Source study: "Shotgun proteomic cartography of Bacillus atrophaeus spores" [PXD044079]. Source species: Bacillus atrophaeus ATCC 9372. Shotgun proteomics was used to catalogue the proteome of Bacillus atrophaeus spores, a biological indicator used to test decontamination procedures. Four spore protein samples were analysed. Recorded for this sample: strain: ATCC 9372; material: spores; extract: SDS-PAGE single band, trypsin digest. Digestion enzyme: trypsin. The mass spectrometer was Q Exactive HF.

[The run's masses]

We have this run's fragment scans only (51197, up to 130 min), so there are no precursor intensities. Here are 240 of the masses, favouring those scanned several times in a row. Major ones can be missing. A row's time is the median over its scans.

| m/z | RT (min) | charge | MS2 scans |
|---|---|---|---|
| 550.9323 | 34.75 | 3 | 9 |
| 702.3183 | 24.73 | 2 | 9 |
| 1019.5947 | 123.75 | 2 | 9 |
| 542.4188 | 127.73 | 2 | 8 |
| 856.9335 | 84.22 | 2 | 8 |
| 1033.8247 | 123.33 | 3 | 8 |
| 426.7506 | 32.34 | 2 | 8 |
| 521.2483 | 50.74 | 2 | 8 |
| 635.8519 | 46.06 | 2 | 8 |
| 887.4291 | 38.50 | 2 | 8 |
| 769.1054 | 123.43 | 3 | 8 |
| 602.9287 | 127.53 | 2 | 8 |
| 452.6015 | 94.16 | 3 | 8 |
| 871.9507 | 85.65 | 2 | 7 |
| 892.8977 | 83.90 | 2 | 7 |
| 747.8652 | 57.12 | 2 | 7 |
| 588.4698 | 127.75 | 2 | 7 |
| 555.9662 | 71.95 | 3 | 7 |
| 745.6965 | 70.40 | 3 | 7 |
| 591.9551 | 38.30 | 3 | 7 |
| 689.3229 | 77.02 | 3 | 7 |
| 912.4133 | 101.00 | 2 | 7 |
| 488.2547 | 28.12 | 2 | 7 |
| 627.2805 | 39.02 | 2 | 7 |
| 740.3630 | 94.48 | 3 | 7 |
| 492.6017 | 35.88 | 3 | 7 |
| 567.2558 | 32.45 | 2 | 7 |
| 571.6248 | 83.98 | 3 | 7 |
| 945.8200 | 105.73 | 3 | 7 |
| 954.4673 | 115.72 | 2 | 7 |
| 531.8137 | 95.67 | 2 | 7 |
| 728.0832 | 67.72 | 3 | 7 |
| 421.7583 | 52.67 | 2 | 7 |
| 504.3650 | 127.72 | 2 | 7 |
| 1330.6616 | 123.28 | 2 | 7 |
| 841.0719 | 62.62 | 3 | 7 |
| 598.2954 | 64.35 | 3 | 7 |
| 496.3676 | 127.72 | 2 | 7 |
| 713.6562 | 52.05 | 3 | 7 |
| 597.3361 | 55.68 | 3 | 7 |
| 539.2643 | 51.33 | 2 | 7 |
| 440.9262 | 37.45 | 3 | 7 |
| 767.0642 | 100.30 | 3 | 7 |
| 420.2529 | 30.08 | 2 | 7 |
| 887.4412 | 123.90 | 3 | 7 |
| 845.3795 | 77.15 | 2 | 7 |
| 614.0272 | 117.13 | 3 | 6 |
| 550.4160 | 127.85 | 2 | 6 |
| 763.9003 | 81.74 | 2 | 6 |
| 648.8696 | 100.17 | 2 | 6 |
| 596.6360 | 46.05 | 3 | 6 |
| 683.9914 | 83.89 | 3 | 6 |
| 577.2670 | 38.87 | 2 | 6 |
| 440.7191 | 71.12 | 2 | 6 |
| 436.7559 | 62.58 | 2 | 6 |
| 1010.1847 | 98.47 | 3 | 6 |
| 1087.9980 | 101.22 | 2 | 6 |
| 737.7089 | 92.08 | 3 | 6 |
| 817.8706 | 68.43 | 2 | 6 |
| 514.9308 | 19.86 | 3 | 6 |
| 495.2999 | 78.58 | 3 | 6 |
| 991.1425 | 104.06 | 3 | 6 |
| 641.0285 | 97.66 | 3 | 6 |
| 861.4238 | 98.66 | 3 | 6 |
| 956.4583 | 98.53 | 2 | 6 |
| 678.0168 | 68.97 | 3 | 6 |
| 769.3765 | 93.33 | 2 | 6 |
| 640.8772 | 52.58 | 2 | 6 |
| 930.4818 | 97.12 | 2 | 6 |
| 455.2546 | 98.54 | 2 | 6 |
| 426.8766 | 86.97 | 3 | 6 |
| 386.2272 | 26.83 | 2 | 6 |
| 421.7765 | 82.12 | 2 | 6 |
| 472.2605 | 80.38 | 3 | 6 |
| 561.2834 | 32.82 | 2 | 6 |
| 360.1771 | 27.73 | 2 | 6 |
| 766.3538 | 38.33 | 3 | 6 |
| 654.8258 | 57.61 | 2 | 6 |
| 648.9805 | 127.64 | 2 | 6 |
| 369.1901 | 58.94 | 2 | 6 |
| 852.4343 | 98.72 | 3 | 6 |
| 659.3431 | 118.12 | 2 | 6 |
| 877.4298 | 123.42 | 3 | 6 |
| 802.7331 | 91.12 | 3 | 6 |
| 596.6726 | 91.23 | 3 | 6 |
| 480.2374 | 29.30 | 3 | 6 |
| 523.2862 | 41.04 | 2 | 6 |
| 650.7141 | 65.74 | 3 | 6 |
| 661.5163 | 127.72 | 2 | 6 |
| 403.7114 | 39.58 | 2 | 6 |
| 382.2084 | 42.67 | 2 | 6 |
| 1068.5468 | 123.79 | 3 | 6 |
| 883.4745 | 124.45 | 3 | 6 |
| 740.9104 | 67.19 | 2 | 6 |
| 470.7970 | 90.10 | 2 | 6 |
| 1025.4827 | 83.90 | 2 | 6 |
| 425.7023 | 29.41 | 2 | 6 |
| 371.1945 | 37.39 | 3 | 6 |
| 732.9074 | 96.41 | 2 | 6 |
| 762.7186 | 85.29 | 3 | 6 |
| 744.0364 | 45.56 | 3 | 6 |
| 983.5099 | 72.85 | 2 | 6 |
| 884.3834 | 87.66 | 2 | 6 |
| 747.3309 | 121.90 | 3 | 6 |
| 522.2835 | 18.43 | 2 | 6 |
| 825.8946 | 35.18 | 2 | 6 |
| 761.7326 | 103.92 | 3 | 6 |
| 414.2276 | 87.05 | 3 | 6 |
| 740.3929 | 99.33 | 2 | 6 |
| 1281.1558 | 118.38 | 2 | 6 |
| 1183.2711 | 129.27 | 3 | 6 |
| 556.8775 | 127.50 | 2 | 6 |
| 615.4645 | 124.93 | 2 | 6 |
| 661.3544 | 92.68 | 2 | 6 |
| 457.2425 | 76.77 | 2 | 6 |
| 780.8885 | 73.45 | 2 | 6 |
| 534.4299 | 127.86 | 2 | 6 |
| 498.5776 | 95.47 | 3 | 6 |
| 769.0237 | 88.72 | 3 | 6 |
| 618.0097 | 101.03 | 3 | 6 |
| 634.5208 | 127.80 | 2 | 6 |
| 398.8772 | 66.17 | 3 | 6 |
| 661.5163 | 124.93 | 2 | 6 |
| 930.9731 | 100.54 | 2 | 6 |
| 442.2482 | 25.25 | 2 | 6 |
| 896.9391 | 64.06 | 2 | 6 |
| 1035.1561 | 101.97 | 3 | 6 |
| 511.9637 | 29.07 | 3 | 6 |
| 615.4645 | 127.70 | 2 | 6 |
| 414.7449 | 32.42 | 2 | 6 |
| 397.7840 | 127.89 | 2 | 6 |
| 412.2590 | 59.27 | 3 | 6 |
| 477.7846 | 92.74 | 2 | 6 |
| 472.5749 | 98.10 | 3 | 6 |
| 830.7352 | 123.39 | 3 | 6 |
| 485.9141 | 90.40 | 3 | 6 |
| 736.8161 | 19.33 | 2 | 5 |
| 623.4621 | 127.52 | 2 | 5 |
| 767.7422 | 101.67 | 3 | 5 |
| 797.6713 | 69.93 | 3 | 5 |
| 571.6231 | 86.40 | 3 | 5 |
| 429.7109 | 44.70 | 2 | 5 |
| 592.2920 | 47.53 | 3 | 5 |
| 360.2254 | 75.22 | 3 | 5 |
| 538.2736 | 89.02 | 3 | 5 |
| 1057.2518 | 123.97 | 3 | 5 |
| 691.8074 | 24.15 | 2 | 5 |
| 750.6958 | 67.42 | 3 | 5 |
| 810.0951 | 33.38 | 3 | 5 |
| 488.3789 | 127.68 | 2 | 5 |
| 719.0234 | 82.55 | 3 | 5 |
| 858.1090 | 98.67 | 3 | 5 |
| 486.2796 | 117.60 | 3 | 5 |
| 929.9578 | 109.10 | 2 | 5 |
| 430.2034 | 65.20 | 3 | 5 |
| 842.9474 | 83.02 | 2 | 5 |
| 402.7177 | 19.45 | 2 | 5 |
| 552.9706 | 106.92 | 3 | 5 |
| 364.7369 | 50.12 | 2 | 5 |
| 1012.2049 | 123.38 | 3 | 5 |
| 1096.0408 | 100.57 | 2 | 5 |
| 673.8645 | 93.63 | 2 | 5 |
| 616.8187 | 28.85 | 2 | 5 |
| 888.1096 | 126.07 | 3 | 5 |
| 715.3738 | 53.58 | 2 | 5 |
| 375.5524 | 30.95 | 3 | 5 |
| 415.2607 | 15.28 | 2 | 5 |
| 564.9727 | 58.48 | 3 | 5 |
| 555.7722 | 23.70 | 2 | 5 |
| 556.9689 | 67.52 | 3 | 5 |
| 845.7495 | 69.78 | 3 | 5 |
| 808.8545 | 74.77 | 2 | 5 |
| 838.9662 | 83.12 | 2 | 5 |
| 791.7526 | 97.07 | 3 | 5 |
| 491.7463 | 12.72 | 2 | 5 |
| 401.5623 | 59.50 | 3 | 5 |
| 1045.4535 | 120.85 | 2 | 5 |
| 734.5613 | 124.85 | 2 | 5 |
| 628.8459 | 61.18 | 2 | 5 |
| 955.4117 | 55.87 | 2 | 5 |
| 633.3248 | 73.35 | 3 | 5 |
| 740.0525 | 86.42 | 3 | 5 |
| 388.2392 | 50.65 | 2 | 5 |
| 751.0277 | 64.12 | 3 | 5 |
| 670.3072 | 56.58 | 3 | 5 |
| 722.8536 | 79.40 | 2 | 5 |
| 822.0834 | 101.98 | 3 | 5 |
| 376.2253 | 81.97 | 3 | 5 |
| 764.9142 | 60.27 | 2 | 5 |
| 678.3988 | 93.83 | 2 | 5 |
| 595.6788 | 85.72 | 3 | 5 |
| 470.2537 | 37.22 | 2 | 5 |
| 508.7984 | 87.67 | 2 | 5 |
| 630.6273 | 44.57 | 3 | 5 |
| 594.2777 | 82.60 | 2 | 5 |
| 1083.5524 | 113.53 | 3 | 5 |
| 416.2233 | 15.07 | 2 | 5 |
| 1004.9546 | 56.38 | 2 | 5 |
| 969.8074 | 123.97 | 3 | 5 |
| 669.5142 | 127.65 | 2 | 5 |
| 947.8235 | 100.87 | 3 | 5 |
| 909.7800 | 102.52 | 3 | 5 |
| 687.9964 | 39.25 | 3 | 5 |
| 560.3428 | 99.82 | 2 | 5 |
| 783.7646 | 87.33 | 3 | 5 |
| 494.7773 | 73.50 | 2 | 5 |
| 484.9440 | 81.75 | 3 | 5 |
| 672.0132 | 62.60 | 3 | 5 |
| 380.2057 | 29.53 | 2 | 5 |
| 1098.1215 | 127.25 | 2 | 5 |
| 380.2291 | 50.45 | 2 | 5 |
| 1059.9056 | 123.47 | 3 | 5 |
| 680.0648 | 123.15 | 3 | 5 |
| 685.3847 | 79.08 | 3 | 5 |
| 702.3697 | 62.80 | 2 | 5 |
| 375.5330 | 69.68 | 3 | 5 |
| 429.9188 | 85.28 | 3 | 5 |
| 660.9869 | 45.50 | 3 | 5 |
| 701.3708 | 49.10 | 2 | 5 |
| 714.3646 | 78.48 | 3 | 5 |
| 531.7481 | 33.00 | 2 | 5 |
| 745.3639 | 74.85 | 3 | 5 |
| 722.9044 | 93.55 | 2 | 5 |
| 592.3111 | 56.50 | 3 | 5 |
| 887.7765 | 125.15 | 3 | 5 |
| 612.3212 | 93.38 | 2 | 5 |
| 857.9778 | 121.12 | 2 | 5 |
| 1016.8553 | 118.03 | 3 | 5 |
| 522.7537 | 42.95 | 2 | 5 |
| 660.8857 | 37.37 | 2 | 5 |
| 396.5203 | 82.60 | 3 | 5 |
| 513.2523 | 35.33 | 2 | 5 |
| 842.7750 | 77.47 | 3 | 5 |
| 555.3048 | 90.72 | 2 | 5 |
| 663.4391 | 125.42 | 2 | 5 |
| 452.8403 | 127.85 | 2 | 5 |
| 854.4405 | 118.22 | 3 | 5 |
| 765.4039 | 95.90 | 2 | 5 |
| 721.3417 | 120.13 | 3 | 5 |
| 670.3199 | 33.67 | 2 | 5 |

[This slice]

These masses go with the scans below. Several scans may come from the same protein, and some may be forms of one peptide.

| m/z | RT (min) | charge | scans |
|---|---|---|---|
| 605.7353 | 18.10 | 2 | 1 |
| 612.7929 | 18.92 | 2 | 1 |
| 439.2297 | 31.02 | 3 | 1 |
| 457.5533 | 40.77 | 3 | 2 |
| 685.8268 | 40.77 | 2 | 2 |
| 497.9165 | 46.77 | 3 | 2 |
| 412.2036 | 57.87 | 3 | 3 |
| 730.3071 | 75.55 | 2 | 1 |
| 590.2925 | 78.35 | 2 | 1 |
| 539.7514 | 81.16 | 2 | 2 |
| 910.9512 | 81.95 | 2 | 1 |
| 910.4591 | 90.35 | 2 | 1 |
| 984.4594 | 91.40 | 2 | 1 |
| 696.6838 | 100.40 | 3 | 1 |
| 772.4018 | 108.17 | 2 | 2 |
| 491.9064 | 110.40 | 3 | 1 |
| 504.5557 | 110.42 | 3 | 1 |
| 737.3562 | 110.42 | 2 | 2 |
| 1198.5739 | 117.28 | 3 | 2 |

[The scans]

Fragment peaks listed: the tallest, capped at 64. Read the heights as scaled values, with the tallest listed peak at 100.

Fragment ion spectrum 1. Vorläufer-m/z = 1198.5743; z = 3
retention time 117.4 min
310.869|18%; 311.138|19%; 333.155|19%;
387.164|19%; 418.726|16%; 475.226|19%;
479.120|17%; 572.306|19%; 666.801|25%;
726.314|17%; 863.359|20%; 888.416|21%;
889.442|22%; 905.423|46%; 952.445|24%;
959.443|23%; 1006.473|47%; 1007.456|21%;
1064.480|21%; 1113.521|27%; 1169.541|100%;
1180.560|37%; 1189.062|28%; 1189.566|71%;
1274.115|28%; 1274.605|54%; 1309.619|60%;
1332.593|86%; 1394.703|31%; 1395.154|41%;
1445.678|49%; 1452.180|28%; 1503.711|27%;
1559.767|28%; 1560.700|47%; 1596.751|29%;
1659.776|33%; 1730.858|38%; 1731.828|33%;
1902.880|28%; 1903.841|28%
Hits: {"AAFNADTDGLAGIQQFAGDATLLYYTTDEAKEGR": "90%"}
Assigned peaks:
905.423: y8
1006.473: y9
1169.541: y10
1332.593: y11
666.801: y11^2
1445.678: y12
1659.776: y14
1730.858: y15
1902.880: y17
1189.062: y21^2
1274.115: y23^2
1309.619: y24^2
1394.703: y26^2
1452.180: y27^2
475.226: b5
863.359: b9
888.416: y8-NH3
1180.560: y21-NH3^2
387.164: b4-NH3
333.155: int(AFN)
1189.566: y21^2 iso1

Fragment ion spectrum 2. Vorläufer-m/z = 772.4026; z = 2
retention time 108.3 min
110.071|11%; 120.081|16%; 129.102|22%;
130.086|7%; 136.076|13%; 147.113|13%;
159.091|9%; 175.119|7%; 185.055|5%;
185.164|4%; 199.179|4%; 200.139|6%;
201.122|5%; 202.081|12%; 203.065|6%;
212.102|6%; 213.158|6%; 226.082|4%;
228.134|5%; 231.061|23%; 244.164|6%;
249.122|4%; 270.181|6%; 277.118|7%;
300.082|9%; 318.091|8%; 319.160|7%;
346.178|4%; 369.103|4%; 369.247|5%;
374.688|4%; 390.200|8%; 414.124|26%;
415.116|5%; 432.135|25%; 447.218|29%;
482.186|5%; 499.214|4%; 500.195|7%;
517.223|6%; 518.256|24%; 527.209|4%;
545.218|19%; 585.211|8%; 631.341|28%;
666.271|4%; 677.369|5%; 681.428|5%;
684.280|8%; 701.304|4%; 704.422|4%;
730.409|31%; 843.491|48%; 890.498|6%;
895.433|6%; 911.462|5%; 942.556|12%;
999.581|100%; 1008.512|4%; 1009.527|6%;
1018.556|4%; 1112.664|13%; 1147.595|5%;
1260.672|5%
Hits: {"DDSNIGVIVLAGAGDK": "99%"}
Assigned peaks:
147.113: y1
319.160: y3
390.200: y4
447.218: y5
518.256: y6
631.341: y7
730.409: y8
843.491: y9
942.556: y10
999.581: y11
1112.664: y12
231.061: b2
318.091: b3
432.135: b4
545.218: b5
701.304: b7
129.102: y1-H2O
130.086: y1-NH3
300.082: b3-H2O
414.124: b4-H2O
527.209: b5-H2O
585.211: b6-NH3
684.280: b7-NH3
1009.527: b10-NH3
203.065: a2
517.223: a5
185.164: int(VI-CO)
200.139: int(NI-CO)
202.081: int(SN)
213.158: int(VI)
228.134: int(NI)
270.181: int(IGV)
369.247: int(GVIV)

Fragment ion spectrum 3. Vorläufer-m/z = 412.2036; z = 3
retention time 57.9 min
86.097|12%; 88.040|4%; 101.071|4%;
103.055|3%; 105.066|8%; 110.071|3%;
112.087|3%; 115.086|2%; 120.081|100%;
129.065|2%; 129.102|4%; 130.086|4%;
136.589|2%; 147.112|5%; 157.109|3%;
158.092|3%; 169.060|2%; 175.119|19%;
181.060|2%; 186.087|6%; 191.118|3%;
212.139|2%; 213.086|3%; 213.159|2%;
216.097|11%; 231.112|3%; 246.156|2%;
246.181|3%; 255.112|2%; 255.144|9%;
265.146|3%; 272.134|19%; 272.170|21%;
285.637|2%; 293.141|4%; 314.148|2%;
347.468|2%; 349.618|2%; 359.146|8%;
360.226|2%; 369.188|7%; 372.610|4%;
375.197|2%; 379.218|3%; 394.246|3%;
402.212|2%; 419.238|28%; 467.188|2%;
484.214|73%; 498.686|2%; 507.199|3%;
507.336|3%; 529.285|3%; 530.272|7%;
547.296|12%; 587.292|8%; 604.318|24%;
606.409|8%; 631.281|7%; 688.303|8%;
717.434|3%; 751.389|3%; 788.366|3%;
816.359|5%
Hits: {"RDPDFGQFPR": "99%"}
Assigned peaks:
175.119: y1
272.170: y2
136.589: y2^2
419.238: y3
547.296: y4
604.318: y5
751.389: y6
272.134: b2
369.188: b3
484.214: b4
631.281: b5
688.303: b6
816.359: b7
157.109: y1-H2O
158.092: y1-NH3
255.144: y2-NH3
402.212: y3-NH3
529.285: y4-H2O
530.272: y4-NH3
587.292: y5-NH3
467.188: b4-NH3
788.366: a7
186.087: int(GQ)
213.086: int(DP)
88.040: imm. D
101.071: imm. Q
112.087: imm. R-NH3
120.081: imm. F

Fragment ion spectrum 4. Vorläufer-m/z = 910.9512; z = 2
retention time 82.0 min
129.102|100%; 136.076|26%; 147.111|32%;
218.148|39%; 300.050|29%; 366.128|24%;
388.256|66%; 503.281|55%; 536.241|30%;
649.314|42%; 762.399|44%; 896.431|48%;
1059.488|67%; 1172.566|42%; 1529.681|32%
Hits: {"KYDEILYETYN[Deamidated]GIAK": "99%"}
Assigned peaks:
147.111: y1
218.148: y2
388.256: y4
503.281: y5
896.431: y8
1059.488: y9
1172.566: y10
536.241: b4
649.314: b5
762.399: b6
129.102: y1-H2O
136.076: imm. Y

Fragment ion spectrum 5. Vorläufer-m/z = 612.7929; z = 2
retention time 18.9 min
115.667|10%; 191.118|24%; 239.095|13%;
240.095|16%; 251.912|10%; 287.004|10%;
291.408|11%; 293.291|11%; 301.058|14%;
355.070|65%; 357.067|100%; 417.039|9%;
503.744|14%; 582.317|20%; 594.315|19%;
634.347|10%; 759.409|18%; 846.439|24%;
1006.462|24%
Hits: {"AFC[Carbamidomethyl]SGGDQKVR": "90%"}
Assigned peaks:
759.409: y7
846.439: y8
1006.462: y9
503.744: y9^2
191.118: a2

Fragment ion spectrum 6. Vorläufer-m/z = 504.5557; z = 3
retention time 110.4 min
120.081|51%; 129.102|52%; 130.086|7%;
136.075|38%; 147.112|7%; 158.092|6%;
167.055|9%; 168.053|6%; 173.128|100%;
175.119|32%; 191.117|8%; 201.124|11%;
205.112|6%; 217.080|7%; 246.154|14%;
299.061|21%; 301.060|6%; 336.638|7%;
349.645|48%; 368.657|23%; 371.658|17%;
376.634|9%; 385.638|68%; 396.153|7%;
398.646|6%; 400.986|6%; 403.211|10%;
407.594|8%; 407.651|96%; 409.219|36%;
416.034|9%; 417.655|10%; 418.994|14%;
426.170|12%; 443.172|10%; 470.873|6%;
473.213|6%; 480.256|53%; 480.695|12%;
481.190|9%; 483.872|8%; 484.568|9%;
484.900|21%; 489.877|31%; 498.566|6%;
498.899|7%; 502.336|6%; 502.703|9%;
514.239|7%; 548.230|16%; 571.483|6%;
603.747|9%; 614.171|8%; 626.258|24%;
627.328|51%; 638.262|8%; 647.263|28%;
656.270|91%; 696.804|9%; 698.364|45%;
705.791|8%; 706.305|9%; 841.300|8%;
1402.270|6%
Hits: {"TVSEMIDAFAYAR with a calcium ion in place of two protons (+37.947 Da) (unlocalised)": "90%"}
Assigned peaks:
175.119: y1
246.154: y2
409.219: y3
205.112: y3^2
480.256: y4
627.328: y5
698.364: y6
426.170: y7^2
656.270: y11^2
705.791: y12^2
470.873: y12^3
201.124: b2
548.230: b5
158.092: y1-NH3
417.655: y7-NH3^2
603.747: y10-H2O^2
647.263: y11-H2O^2
696.804: y12-H2O^2
173.128: a2
217.080: int(SE)
120.081: imm. F
136.075: imm. Y

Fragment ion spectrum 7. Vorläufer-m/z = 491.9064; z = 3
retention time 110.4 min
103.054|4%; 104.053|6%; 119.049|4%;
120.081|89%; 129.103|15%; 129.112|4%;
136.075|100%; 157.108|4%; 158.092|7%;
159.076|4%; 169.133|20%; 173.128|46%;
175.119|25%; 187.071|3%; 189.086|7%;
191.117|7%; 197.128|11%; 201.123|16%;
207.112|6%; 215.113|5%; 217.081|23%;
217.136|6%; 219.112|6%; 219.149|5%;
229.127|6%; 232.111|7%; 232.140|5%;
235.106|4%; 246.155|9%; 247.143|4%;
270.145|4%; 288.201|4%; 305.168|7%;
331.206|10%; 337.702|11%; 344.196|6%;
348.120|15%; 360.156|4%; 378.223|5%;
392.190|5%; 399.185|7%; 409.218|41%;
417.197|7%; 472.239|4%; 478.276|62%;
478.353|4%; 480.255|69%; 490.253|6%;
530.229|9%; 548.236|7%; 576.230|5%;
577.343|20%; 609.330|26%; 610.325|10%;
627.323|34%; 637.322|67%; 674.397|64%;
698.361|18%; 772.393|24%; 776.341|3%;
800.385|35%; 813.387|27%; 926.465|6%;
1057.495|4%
Compared with scan 6, the neutral mass is about 37.95 Da lighter. Recurring here: that scan's b2, b5, y1, y2, y3, y4, y5 and y6.
Hits: {"TVSEMIDAFAYAR": "99%"}
Assigned peaks:
175.119: y1
246.155: y2
409.218: y3
480.255: y4
627.323: y5
698.361: y6
813.387: y7
926.465: y8
201.123: b2
417.197: b4
548.236: b5
776.341: b7
157.108: y1-H2O
158.092: y1-NH3
229.127: y2-NH3
392.190: y3-NH3
270.145: b3-H2O
399.185: b4-H2O
530.229: b5-H2O
173.128: a2
159.076: int(DA-CO)
187.071: int(DA)
189.086: int(SE-CO)
191.117: int(AF-CO)
207.112: int(AY-CO)
217.081: int(SE)
219.112: int(AF)
235.106: int(AY)
348.120: int(SEM)
360.156: int(MID)
104.053: imm. M
120.081: imm. F
129.112: imm. R
136.075: imm. Y
Likely interfering peptide: RFWFYPVFVGR, charge 3, m/z 491.93; its peaks: y2 232.140, y3 331.206, y4 478.276, b3 490.253, y5 577.343, b4 637.322, y6 674.397, b5 800.385

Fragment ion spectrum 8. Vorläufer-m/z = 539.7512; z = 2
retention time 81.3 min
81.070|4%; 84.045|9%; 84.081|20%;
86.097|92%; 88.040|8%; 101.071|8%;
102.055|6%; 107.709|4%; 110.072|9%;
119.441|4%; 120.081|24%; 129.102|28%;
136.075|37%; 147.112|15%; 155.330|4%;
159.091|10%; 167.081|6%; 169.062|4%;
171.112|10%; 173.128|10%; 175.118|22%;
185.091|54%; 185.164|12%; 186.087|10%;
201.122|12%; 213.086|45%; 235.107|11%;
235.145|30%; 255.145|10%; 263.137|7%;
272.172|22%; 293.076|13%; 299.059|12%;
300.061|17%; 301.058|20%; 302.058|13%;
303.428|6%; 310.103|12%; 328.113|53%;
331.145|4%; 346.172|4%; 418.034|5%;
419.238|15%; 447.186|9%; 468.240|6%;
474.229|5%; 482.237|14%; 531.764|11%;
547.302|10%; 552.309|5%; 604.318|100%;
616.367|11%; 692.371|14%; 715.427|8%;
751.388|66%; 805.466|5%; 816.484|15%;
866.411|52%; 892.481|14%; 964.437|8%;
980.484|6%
Relative to scan 3, this peptide measures about 156.10 Da lighter. Recurring here: that scan's y1, y2, y3, y4, y5 and y6. Shifted by that mass: scan 3's b3 to 213.086 (b2 here), b4 to 328.113 (b3 here).
Hits: {"DPDFGQFPR": "99%"}
Assigned peaks:
175.118: y1
272.172: y2
419.238: y3
547.302: y4
604.318: y5
751.388: y6
866.411: y7
482.237: y8^2
213.086: b2
328.113: b3
255.145: y2-NH3
310.103: b3-H2O
88.040: a1
185.091: a2
186.087: int(GQ)
84.045: imm. Q-NH3
101.071: imm. Q
120.081: imm. F

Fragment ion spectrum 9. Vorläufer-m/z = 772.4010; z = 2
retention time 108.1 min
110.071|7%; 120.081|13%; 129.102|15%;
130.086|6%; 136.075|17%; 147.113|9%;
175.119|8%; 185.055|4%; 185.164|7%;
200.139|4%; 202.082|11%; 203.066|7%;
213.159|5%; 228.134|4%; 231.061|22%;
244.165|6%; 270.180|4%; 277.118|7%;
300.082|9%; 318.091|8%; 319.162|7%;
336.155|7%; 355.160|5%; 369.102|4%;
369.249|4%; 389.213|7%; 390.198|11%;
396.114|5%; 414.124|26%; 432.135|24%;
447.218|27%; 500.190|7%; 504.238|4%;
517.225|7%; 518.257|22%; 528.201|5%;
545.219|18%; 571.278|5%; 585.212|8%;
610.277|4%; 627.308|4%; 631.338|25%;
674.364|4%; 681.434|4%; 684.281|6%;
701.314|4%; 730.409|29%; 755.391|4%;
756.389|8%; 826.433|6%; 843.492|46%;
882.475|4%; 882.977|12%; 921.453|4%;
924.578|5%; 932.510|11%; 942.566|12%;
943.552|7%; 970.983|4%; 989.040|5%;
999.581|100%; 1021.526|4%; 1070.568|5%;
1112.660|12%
Same precursor as scan 2 and at about the same time. Shared peaks include scan 2's y5, y6, y7, y8, y9, y10, y11 and y12.
Hits: {"DDSNIGVIVLAGAGDK": "99%"}
Assigned peaks:
147.113: y1
319.162: y3
390.198: y4
447.218: y5
518.257: y6
631.338: y7
730.409: y8
843.492: y9
942.566: y10
999.581: y11
1112.660: y12
231.061: b2
318.091: b3
432.135: b4
545.219: b5
701.314: b7
129.102: y1-H2O
130.086: y1-NH3
300.082: b3-H2O
414.124: b4-H2O
585.212: b6-NH3
684.281: b7-NH3
203.066: a2
517.225: a5
185.164: int(VI-CO)
200.139: int(NI-CO)
202.082: int(SN)
213.159: int(VI)
228.134: int(NI)
270.180: int(IGV)
369.249: int(GVIV)

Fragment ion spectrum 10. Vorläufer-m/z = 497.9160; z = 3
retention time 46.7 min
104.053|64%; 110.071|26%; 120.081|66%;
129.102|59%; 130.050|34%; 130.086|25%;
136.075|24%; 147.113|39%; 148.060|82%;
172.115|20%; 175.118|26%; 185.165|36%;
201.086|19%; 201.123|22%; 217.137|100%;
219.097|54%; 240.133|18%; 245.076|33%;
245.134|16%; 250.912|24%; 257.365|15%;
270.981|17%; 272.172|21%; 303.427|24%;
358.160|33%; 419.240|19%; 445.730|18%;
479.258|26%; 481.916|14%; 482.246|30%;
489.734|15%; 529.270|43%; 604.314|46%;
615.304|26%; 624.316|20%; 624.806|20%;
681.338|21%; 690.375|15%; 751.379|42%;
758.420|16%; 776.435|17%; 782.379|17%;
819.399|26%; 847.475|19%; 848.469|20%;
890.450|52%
Relative to scan 3, the neutral mass is about 257.14 Da heavier. Recurring here: that scan's y1, y2, y3, y5 and y6. Shifted by that mass: that scan's b2 to 529.270 (b4 here).
Hits: {"EKRDPDFGQFPR": "99%"}
Assigned peaks:
175.118: y1
272.172: y2
419.240: y3
604.314: y5
751.379: y6
482.246: y8^2
529.270: b4
240.133: b2-H2O
120.081: imm. F

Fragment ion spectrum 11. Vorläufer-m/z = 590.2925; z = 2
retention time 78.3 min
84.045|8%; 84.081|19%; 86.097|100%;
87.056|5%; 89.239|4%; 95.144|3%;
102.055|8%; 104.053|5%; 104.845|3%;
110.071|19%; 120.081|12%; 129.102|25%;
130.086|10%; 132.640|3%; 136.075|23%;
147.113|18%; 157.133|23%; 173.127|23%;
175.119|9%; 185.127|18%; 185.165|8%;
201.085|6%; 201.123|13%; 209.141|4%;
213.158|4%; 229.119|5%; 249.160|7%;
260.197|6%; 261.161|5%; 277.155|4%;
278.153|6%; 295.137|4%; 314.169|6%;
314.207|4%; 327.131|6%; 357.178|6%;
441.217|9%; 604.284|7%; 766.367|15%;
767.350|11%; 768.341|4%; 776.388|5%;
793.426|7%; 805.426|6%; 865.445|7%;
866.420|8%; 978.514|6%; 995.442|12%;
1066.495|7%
Hits: {"IAEVYYYMK": "99%"}
Assigned peaks:
147.113: y1
278.153: y2
441.217: y3
604.284: y4
767.350: y5
866.420: y6
995.442: y7
1066.495: y8
185.127: b2
314.169: b3
129.102: y1-H2O
130.086: y1-NH3
157.133: a2
201.123: int(EV-CO)
229.119: int(EV)
84.045: imm. E-H2O
84.081: imm. K-NH3
86.097: imm. L/I
102.055: imm. E
104.053: imm. M
136.075: imm. Y

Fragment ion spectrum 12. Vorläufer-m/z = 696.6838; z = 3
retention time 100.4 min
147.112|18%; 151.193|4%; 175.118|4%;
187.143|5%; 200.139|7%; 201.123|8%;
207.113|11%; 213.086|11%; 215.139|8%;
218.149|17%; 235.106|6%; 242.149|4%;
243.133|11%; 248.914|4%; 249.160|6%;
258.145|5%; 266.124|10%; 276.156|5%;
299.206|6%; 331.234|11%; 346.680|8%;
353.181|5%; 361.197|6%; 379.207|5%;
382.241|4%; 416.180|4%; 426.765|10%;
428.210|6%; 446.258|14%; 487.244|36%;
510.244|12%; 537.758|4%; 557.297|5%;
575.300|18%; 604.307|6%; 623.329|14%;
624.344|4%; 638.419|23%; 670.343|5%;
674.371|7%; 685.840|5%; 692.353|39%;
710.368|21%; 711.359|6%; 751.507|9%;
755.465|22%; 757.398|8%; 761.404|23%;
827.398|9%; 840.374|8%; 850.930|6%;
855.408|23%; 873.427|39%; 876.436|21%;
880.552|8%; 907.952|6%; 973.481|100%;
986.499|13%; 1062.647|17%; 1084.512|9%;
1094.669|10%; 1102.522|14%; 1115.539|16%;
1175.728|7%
Hits: {"HQLMLSYLEPDSVEGIEK": "99%"}
Assigned peaks:
147.112: y1
276.156: y2
446.258: y4
575.300: y5
674.371: y6
761.404: y7
876.436: y8
973.481: y9
487.244: y9^2
1102.522: y10
855.408: y15^2
266.124: b2
379.207: b3
510.244: b4
623.329: b5
710.368: b6
873.427: b7
986.499: b8
1115.539: b9
258.145: y2-H2O
557.297: y5-H2O
1084.512: y10-H2O
361.197: b3-H2O
692.353: b6-H2O
346.680: b6-H2O^2
428.210: b7-H2O^2
201.123: int(LS)
213.086: int(PD)
215.139: int(LE-CO)
242.149: int(QL)
243.133: int(LE)
Likely interfering peptide: KGITLELPPIIAK, charge 2, m/z 696.95; its peaks: y2 218.149, b3 299.206, y3 331.234, y6 638.419, y7 751.507, b7 755.465, y8 880.552, b10 1062.647, b11 1175.728

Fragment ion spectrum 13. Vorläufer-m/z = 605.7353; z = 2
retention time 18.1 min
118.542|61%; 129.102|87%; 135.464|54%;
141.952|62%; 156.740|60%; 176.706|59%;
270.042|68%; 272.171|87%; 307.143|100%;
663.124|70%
Hits: none found

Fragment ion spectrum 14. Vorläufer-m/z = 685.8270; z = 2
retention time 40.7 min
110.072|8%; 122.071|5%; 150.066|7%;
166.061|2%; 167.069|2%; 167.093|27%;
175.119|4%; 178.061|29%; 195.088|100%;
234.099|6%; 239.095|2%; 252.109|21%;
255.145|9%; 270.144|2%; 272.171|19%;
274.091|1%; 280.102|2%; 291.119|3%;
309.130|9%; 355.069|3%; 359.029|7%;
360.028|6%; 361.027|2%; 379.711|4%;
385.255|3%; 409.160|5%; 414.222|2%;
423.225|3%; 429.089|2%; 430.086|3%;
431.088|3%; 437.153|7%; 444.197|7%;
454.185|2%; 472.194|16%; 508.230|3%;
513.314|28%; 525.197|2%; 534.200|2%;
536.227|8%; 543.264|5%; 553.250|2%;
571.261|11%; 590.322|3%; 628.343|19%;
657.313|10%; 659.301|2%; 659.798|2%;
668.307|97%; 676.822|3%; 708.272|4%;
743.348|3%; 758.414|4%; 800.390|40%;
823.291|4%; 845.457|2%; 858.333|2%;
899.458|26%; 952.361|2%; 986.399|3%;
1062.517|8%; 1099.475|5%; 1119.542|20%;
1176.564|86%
Hits: {"GHGGYVGDDQIPR": "99%"}
Assigned peaks:
175.119: y1
272.171: y2
385.255: y3
513.314: y4
628.343: y5
800.390: y7
899.458: y8
1062.517: y9
1119.542: y10
1176.564: y11
657.313: y12^2
195.088: b2
252.109: b3
309.130: b4
472.194: b5
571.261: b6
858.333: b9
986.399: b10
1099.475: b11
255.145: y2-NH3
234.099: b3-H2O
291.119: b4-H2O
454.185: b5-H2O
553.250: b6-H2O
167.093: a2
444.197: a5
543.264: a6
676.822: precursor-H2O^2
110.072: imm. H

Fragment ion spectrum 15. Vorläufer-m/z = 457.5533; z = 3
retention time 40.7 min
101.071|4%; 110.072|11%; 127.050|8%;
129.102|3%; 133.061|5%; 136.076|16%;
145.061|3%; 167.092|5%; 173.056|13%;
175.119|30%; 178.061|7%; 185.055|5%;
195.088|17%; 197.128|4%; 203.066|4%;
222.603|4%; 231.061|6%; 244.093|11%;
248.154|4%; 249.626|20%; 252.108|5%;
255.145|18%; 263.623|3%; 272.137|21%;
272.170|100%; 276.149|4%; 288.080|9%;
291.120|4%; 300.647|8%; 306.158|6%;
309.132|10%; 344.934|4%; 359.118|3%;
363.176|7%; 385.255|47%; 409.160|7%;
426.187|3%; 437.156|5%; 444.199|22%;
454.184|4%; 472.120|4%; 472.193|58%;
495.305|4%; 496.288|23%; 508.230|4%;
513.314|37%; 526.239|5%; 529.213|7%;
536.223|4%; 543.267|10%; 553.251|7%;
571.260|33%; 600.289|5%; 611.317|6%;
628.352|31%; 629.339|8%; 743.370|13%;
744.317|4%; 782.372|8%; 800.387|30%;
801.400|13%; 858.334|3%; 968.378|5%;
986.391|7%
The same neutral mass as scan 14, in a different charge state and at about the same time. Recurring here: scan 14's b6, b9, b10, y1, y2, y3, y4 and y7.
Hits: {"GHGGYVGDDQIPR": "99%"}
Assigned peaks:
175.119: y1
272.170: y2
385.255: y3
513.314: y4
743.370: y6
800.387: y7
195.088: b2
252.108: b3
309.132: b4
472.193: b5
571.260: b6
858.334: b9
986.391: b10
255.145: y2-NH3
495.305: y4-H2O
496.288: y4-NH3
611.317: y5-NH3
306.158: y5-NH3^2
363.176: y6-H2O^2
782.372: y7-H2O
291.120: b4-H2O
454.184: b5-H2O
553.251: b6-H2O
968.378: b10-H2O
167.092: a2
444.199: a5
543.267: a6
145.061: int(GD-CO)
173.056: int(GD)
203.066: int(DD-CO)
231.061: int(DD)
244.093: int(DQ)
288.080: int(GDD)
359.118: int(DDQ)
101.071: imm. Q
110.072: imm. H
136.076: imm. Y

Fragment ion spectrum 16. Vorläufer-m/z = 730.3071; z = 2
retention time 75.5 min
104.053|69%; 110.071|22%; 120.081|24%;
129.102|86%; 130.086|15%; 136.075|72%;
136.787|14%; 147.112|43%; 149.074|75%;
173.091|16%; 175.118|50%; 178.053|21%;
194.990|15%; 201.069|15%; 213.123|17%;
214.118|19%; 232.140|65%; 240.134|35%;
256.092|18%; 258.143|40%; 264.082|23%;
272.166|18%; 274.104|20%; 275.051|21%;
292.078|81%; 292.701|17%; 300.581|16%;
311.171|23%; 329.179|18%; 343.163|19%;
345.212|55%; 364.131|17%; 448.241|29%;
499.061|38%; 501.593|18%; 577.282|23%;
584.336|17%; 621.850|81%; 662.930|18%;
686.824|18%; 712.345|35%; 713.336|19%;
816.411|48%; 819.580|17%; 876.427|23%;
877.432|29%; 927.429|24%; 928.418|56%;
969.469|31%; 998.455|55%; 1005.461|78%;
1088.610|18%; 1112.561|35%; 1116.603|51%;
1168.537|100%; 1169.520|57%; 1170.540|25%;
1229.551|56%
Hits: {"MC[Carbamidomethyl]YEDALETAEK": "99%"}
Assigned peaks:
147.112: y1
448.241: y4
577.282: y5
876.427: y8
1005.461: y9
1168.537: y10
292.078: b2
129.102: y1-H2O
130.086: y1-NH3
258.143: y2-H2O
329.179: y3-H2O
264.082: a2
104.053: imm. M
136.075: imm. Y

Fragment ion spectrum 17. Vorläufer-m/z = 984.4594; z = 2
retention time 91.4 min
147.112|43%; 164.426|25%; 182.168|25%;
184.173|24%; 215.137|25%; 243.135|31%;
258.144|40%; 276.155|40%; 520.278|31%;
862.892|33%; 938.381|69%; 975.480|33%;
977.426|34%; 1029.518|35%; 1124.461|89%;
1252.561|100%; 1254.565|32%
Hits: {"LEEETIKWC[Carbamidomethyl]EEMLEK selected as M+1": "99%"}
Assigned peaks:
147.112: y1
276.155: y2
520.278: y4
938.381: y7
1124.461: y8
1252.561: y9
862.892: y13^2
243.135: b2
1029.518: b8
258.144: y2-H2O
215.137: a2

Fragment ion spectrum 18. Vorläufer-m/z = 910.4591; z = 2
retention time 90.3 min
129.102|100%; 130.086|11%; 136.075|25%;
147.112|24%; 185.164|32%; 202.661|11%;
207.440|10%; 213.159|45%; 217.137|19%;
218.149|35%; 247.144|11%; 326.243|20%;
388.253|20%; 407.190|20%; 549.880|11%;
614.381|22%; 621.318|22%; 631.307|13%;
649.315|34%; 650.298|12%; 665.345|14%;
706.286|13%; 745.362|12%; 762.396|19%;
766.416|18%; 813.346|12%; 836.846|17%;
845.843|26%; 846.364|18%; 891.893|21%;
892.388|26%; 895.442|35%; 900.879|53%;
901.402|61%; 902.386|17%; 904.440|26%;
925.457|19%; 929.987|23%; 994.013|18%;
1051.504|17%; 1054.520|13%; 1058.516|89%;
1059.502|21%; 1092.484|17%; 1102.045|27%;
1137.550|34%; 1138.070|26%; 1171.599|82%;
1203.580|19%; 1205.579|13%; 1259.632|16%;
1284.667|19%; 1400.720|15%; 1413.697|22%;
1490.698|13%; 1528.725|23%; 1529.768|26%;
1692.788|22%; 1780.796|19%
Compared with scan 4, this peptide measures about 0.98 Da lighter. Recurring here: scan 4's b5, b6, y1, y2 and y4. Moved by the same mass: scan 4's y8 to 895.442, y9 to 1058.516, y10 to 1171.599.
Hits: {"KYDEILYETYNGIAK": "99%"}
Assigned peaks:
147.112: y1
218.149: y2
388.253: y4
665.345: y6
766.416: y7
895.442: y8
1058.516: y9
1171.599: y10
1284.667: y11
1413.697: y12
1528.725: y13
407.190: b3
649.315: b5
762.396: b6
925.457: b7
1054.520: b8
129.102: y1-H2O
130.086: y1-NH3
631.307: b5-H2O
745.362: b6-NH3
1137.550: b9-H2O
621.318: a5
136.075: imm. Y

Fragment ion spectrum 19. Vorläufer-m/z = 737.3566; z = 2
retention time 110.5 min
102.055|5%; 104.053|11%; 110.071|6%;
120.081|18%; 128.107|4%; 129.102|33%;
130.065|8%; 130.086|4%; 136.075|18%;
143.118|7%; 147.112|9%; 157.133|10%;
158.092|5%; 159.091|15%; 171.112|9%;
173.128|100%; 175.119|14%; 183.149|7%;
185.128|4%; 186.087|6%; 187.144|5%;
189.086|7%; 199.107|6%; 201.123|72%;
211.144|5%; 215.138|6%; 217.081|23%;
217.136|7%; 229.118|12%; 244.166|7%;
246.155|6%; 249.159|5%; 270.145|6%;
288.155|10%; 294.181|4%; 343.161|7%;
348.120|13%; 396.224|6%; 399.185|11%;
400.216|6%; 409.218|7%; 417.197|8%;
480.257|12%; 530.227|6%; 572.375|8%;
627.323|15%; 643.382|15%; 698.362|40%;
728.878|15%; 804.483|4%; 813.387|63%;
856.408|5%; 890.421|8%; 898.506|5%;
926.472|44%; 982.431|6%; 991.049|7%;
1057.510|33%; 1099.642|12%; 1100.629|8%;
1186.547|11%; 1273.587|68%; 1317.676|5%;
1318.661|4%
The same neutral mass as scan 7, at another charge and at about the same time. Recurring here: that scan's y1, y2, y3, y4, y5, y6, y7 and y8.
Hits: {"TVSEMIDAFAYAR": "99%"}
Assigned peaks:
175.119: y1
246.155: y2
409.218: y3
480.257: y4
627.323: y5
698.362: y6
813.387: y7
926.472: y8
1057.510: y9
1186.547: y10
1273.587: y11
201.123: b2
288.155: b3
417.197: b4
158.092: y1-NH3
270.145: b3-H2O
399.185: b4-H2O
530.227: b5-H2O
173.128: a2
189.086: int(SE-CO)
217.081: int(SE)
229.118: int(ID)
348.120: int(SEM)
102.055: imm. E
104.053: imm. M
120.081: imm. F
136.075: imm. Y

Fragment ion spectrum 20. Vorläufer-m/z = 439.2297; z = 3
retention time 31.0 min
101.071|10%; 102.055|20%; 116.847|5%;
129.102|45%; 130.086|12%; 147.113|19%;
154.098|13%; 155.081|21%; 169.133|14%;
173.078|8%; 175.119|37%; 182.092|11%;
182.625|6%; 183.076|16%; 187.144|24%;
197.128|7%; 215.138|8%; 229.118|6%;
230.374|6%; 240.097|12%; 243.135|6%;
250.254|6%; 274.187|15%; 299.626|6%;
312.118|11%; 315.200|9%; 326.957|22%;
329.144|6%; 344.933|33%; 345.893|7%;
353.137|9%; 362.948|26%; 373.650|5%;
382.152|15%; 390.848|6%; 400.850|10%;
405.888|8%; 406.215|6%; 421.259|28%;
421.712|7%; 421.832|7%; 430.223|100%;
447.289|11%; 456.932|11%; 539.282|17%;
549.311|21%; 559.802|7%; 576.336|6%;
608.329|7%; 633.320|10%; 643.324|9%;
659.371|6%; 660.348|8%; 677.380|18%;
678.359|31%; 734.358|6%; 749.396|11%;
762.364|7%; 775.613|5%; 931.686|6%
Hits: {"VEIDDDVQVVGK": "55%", "other": "45%"}
Assigned peaks:
147.113: y1
315.200: y6^2
430.223: y8^2
229.118: b2
129.102: y1-H2O
130.086: y1-NH3
421.712: y8-NH3^2
101.071: imm. Q
102.055: imm. E

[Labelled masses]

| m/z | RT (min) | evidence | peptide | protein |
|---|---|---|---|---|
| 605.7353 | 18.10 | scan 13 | unlabelled | - |
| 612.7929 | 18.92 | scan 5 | AFC[Carbamidomethyl]SGGDQKVR | menB |
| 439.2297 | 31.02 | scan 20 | VEIDDDVQVVGK (uncertain) | DUF2140 family protein (A0ABN3ZES4), if the peptide is right |
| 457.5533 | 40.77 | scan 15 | GHGGYVGDDQIPR | menB |
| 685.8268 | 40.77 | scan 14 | GHGGYVGDDQIPR | menB |
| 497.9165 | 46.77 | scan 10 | EKRDPDFGQFPR | menB |
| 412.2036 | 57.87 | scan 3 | RDPDFGQFPR | menB |
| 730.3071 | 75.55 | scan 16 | MC[Carbamidomethyl]YEDALETAEK | RapI (A0ABN3ZAT4) |
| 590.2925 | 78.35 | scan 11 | IAEVYYYMK | RapI (A0ABN3ZAT4) |
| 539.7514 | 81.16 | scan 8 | DPDFGQFPR | menB |
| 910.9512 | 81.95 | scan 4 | KYDEILYETYN[Deamidated]GIAK | menB |
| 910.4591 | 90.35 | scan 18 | KYDEILYETYNGIAK | menB |
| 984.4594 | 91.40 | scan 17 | LEEETIKWC[Carbamidomethyl]EEMLEK selected as M+1 | menB |
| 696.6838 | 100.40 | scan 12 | HQLMLSYLEPDSVEGIEK | RapI (A0ABN3ZAT4) |
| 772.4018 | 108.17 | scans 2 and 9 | DDSNIGVIVLAGAGDK | menB |
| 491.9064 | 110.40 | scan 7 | TVSEMIDAFAYAR | menB |
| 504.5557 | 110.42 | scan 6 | TVSEMIDAFAYAR with a calcium ion in place of two protons (+37.947 Da); the site is not settled | menB |
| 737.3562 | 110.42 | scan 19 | TVSEMIDAFAYAR | menB |
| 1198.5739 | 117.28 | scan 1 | AAFNADTDGLAGIQQFAGDATLLYYTTDEAKEGR | menB |

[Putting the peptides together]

- Scans 1, 2, 3, 4, 5, 6, 7, 8, 9, 10, 14, 15, 17, 18 and 19: 10 peptides of 1,4-dihydroxy-2-naphthoyl-CoA synthase (menB, A0ABN3ZE98). These scans cover residues 10-24, 40-92, 197-211, 221-254 and 259-270 of its 272 residues.
- Scans 11, 12 and 16: 3 peptides of RapI (BATR1942_01315, A0ABN3ZAT4). These scans cover residues 62-79, 150-158 and 205-216 of its 386 residues.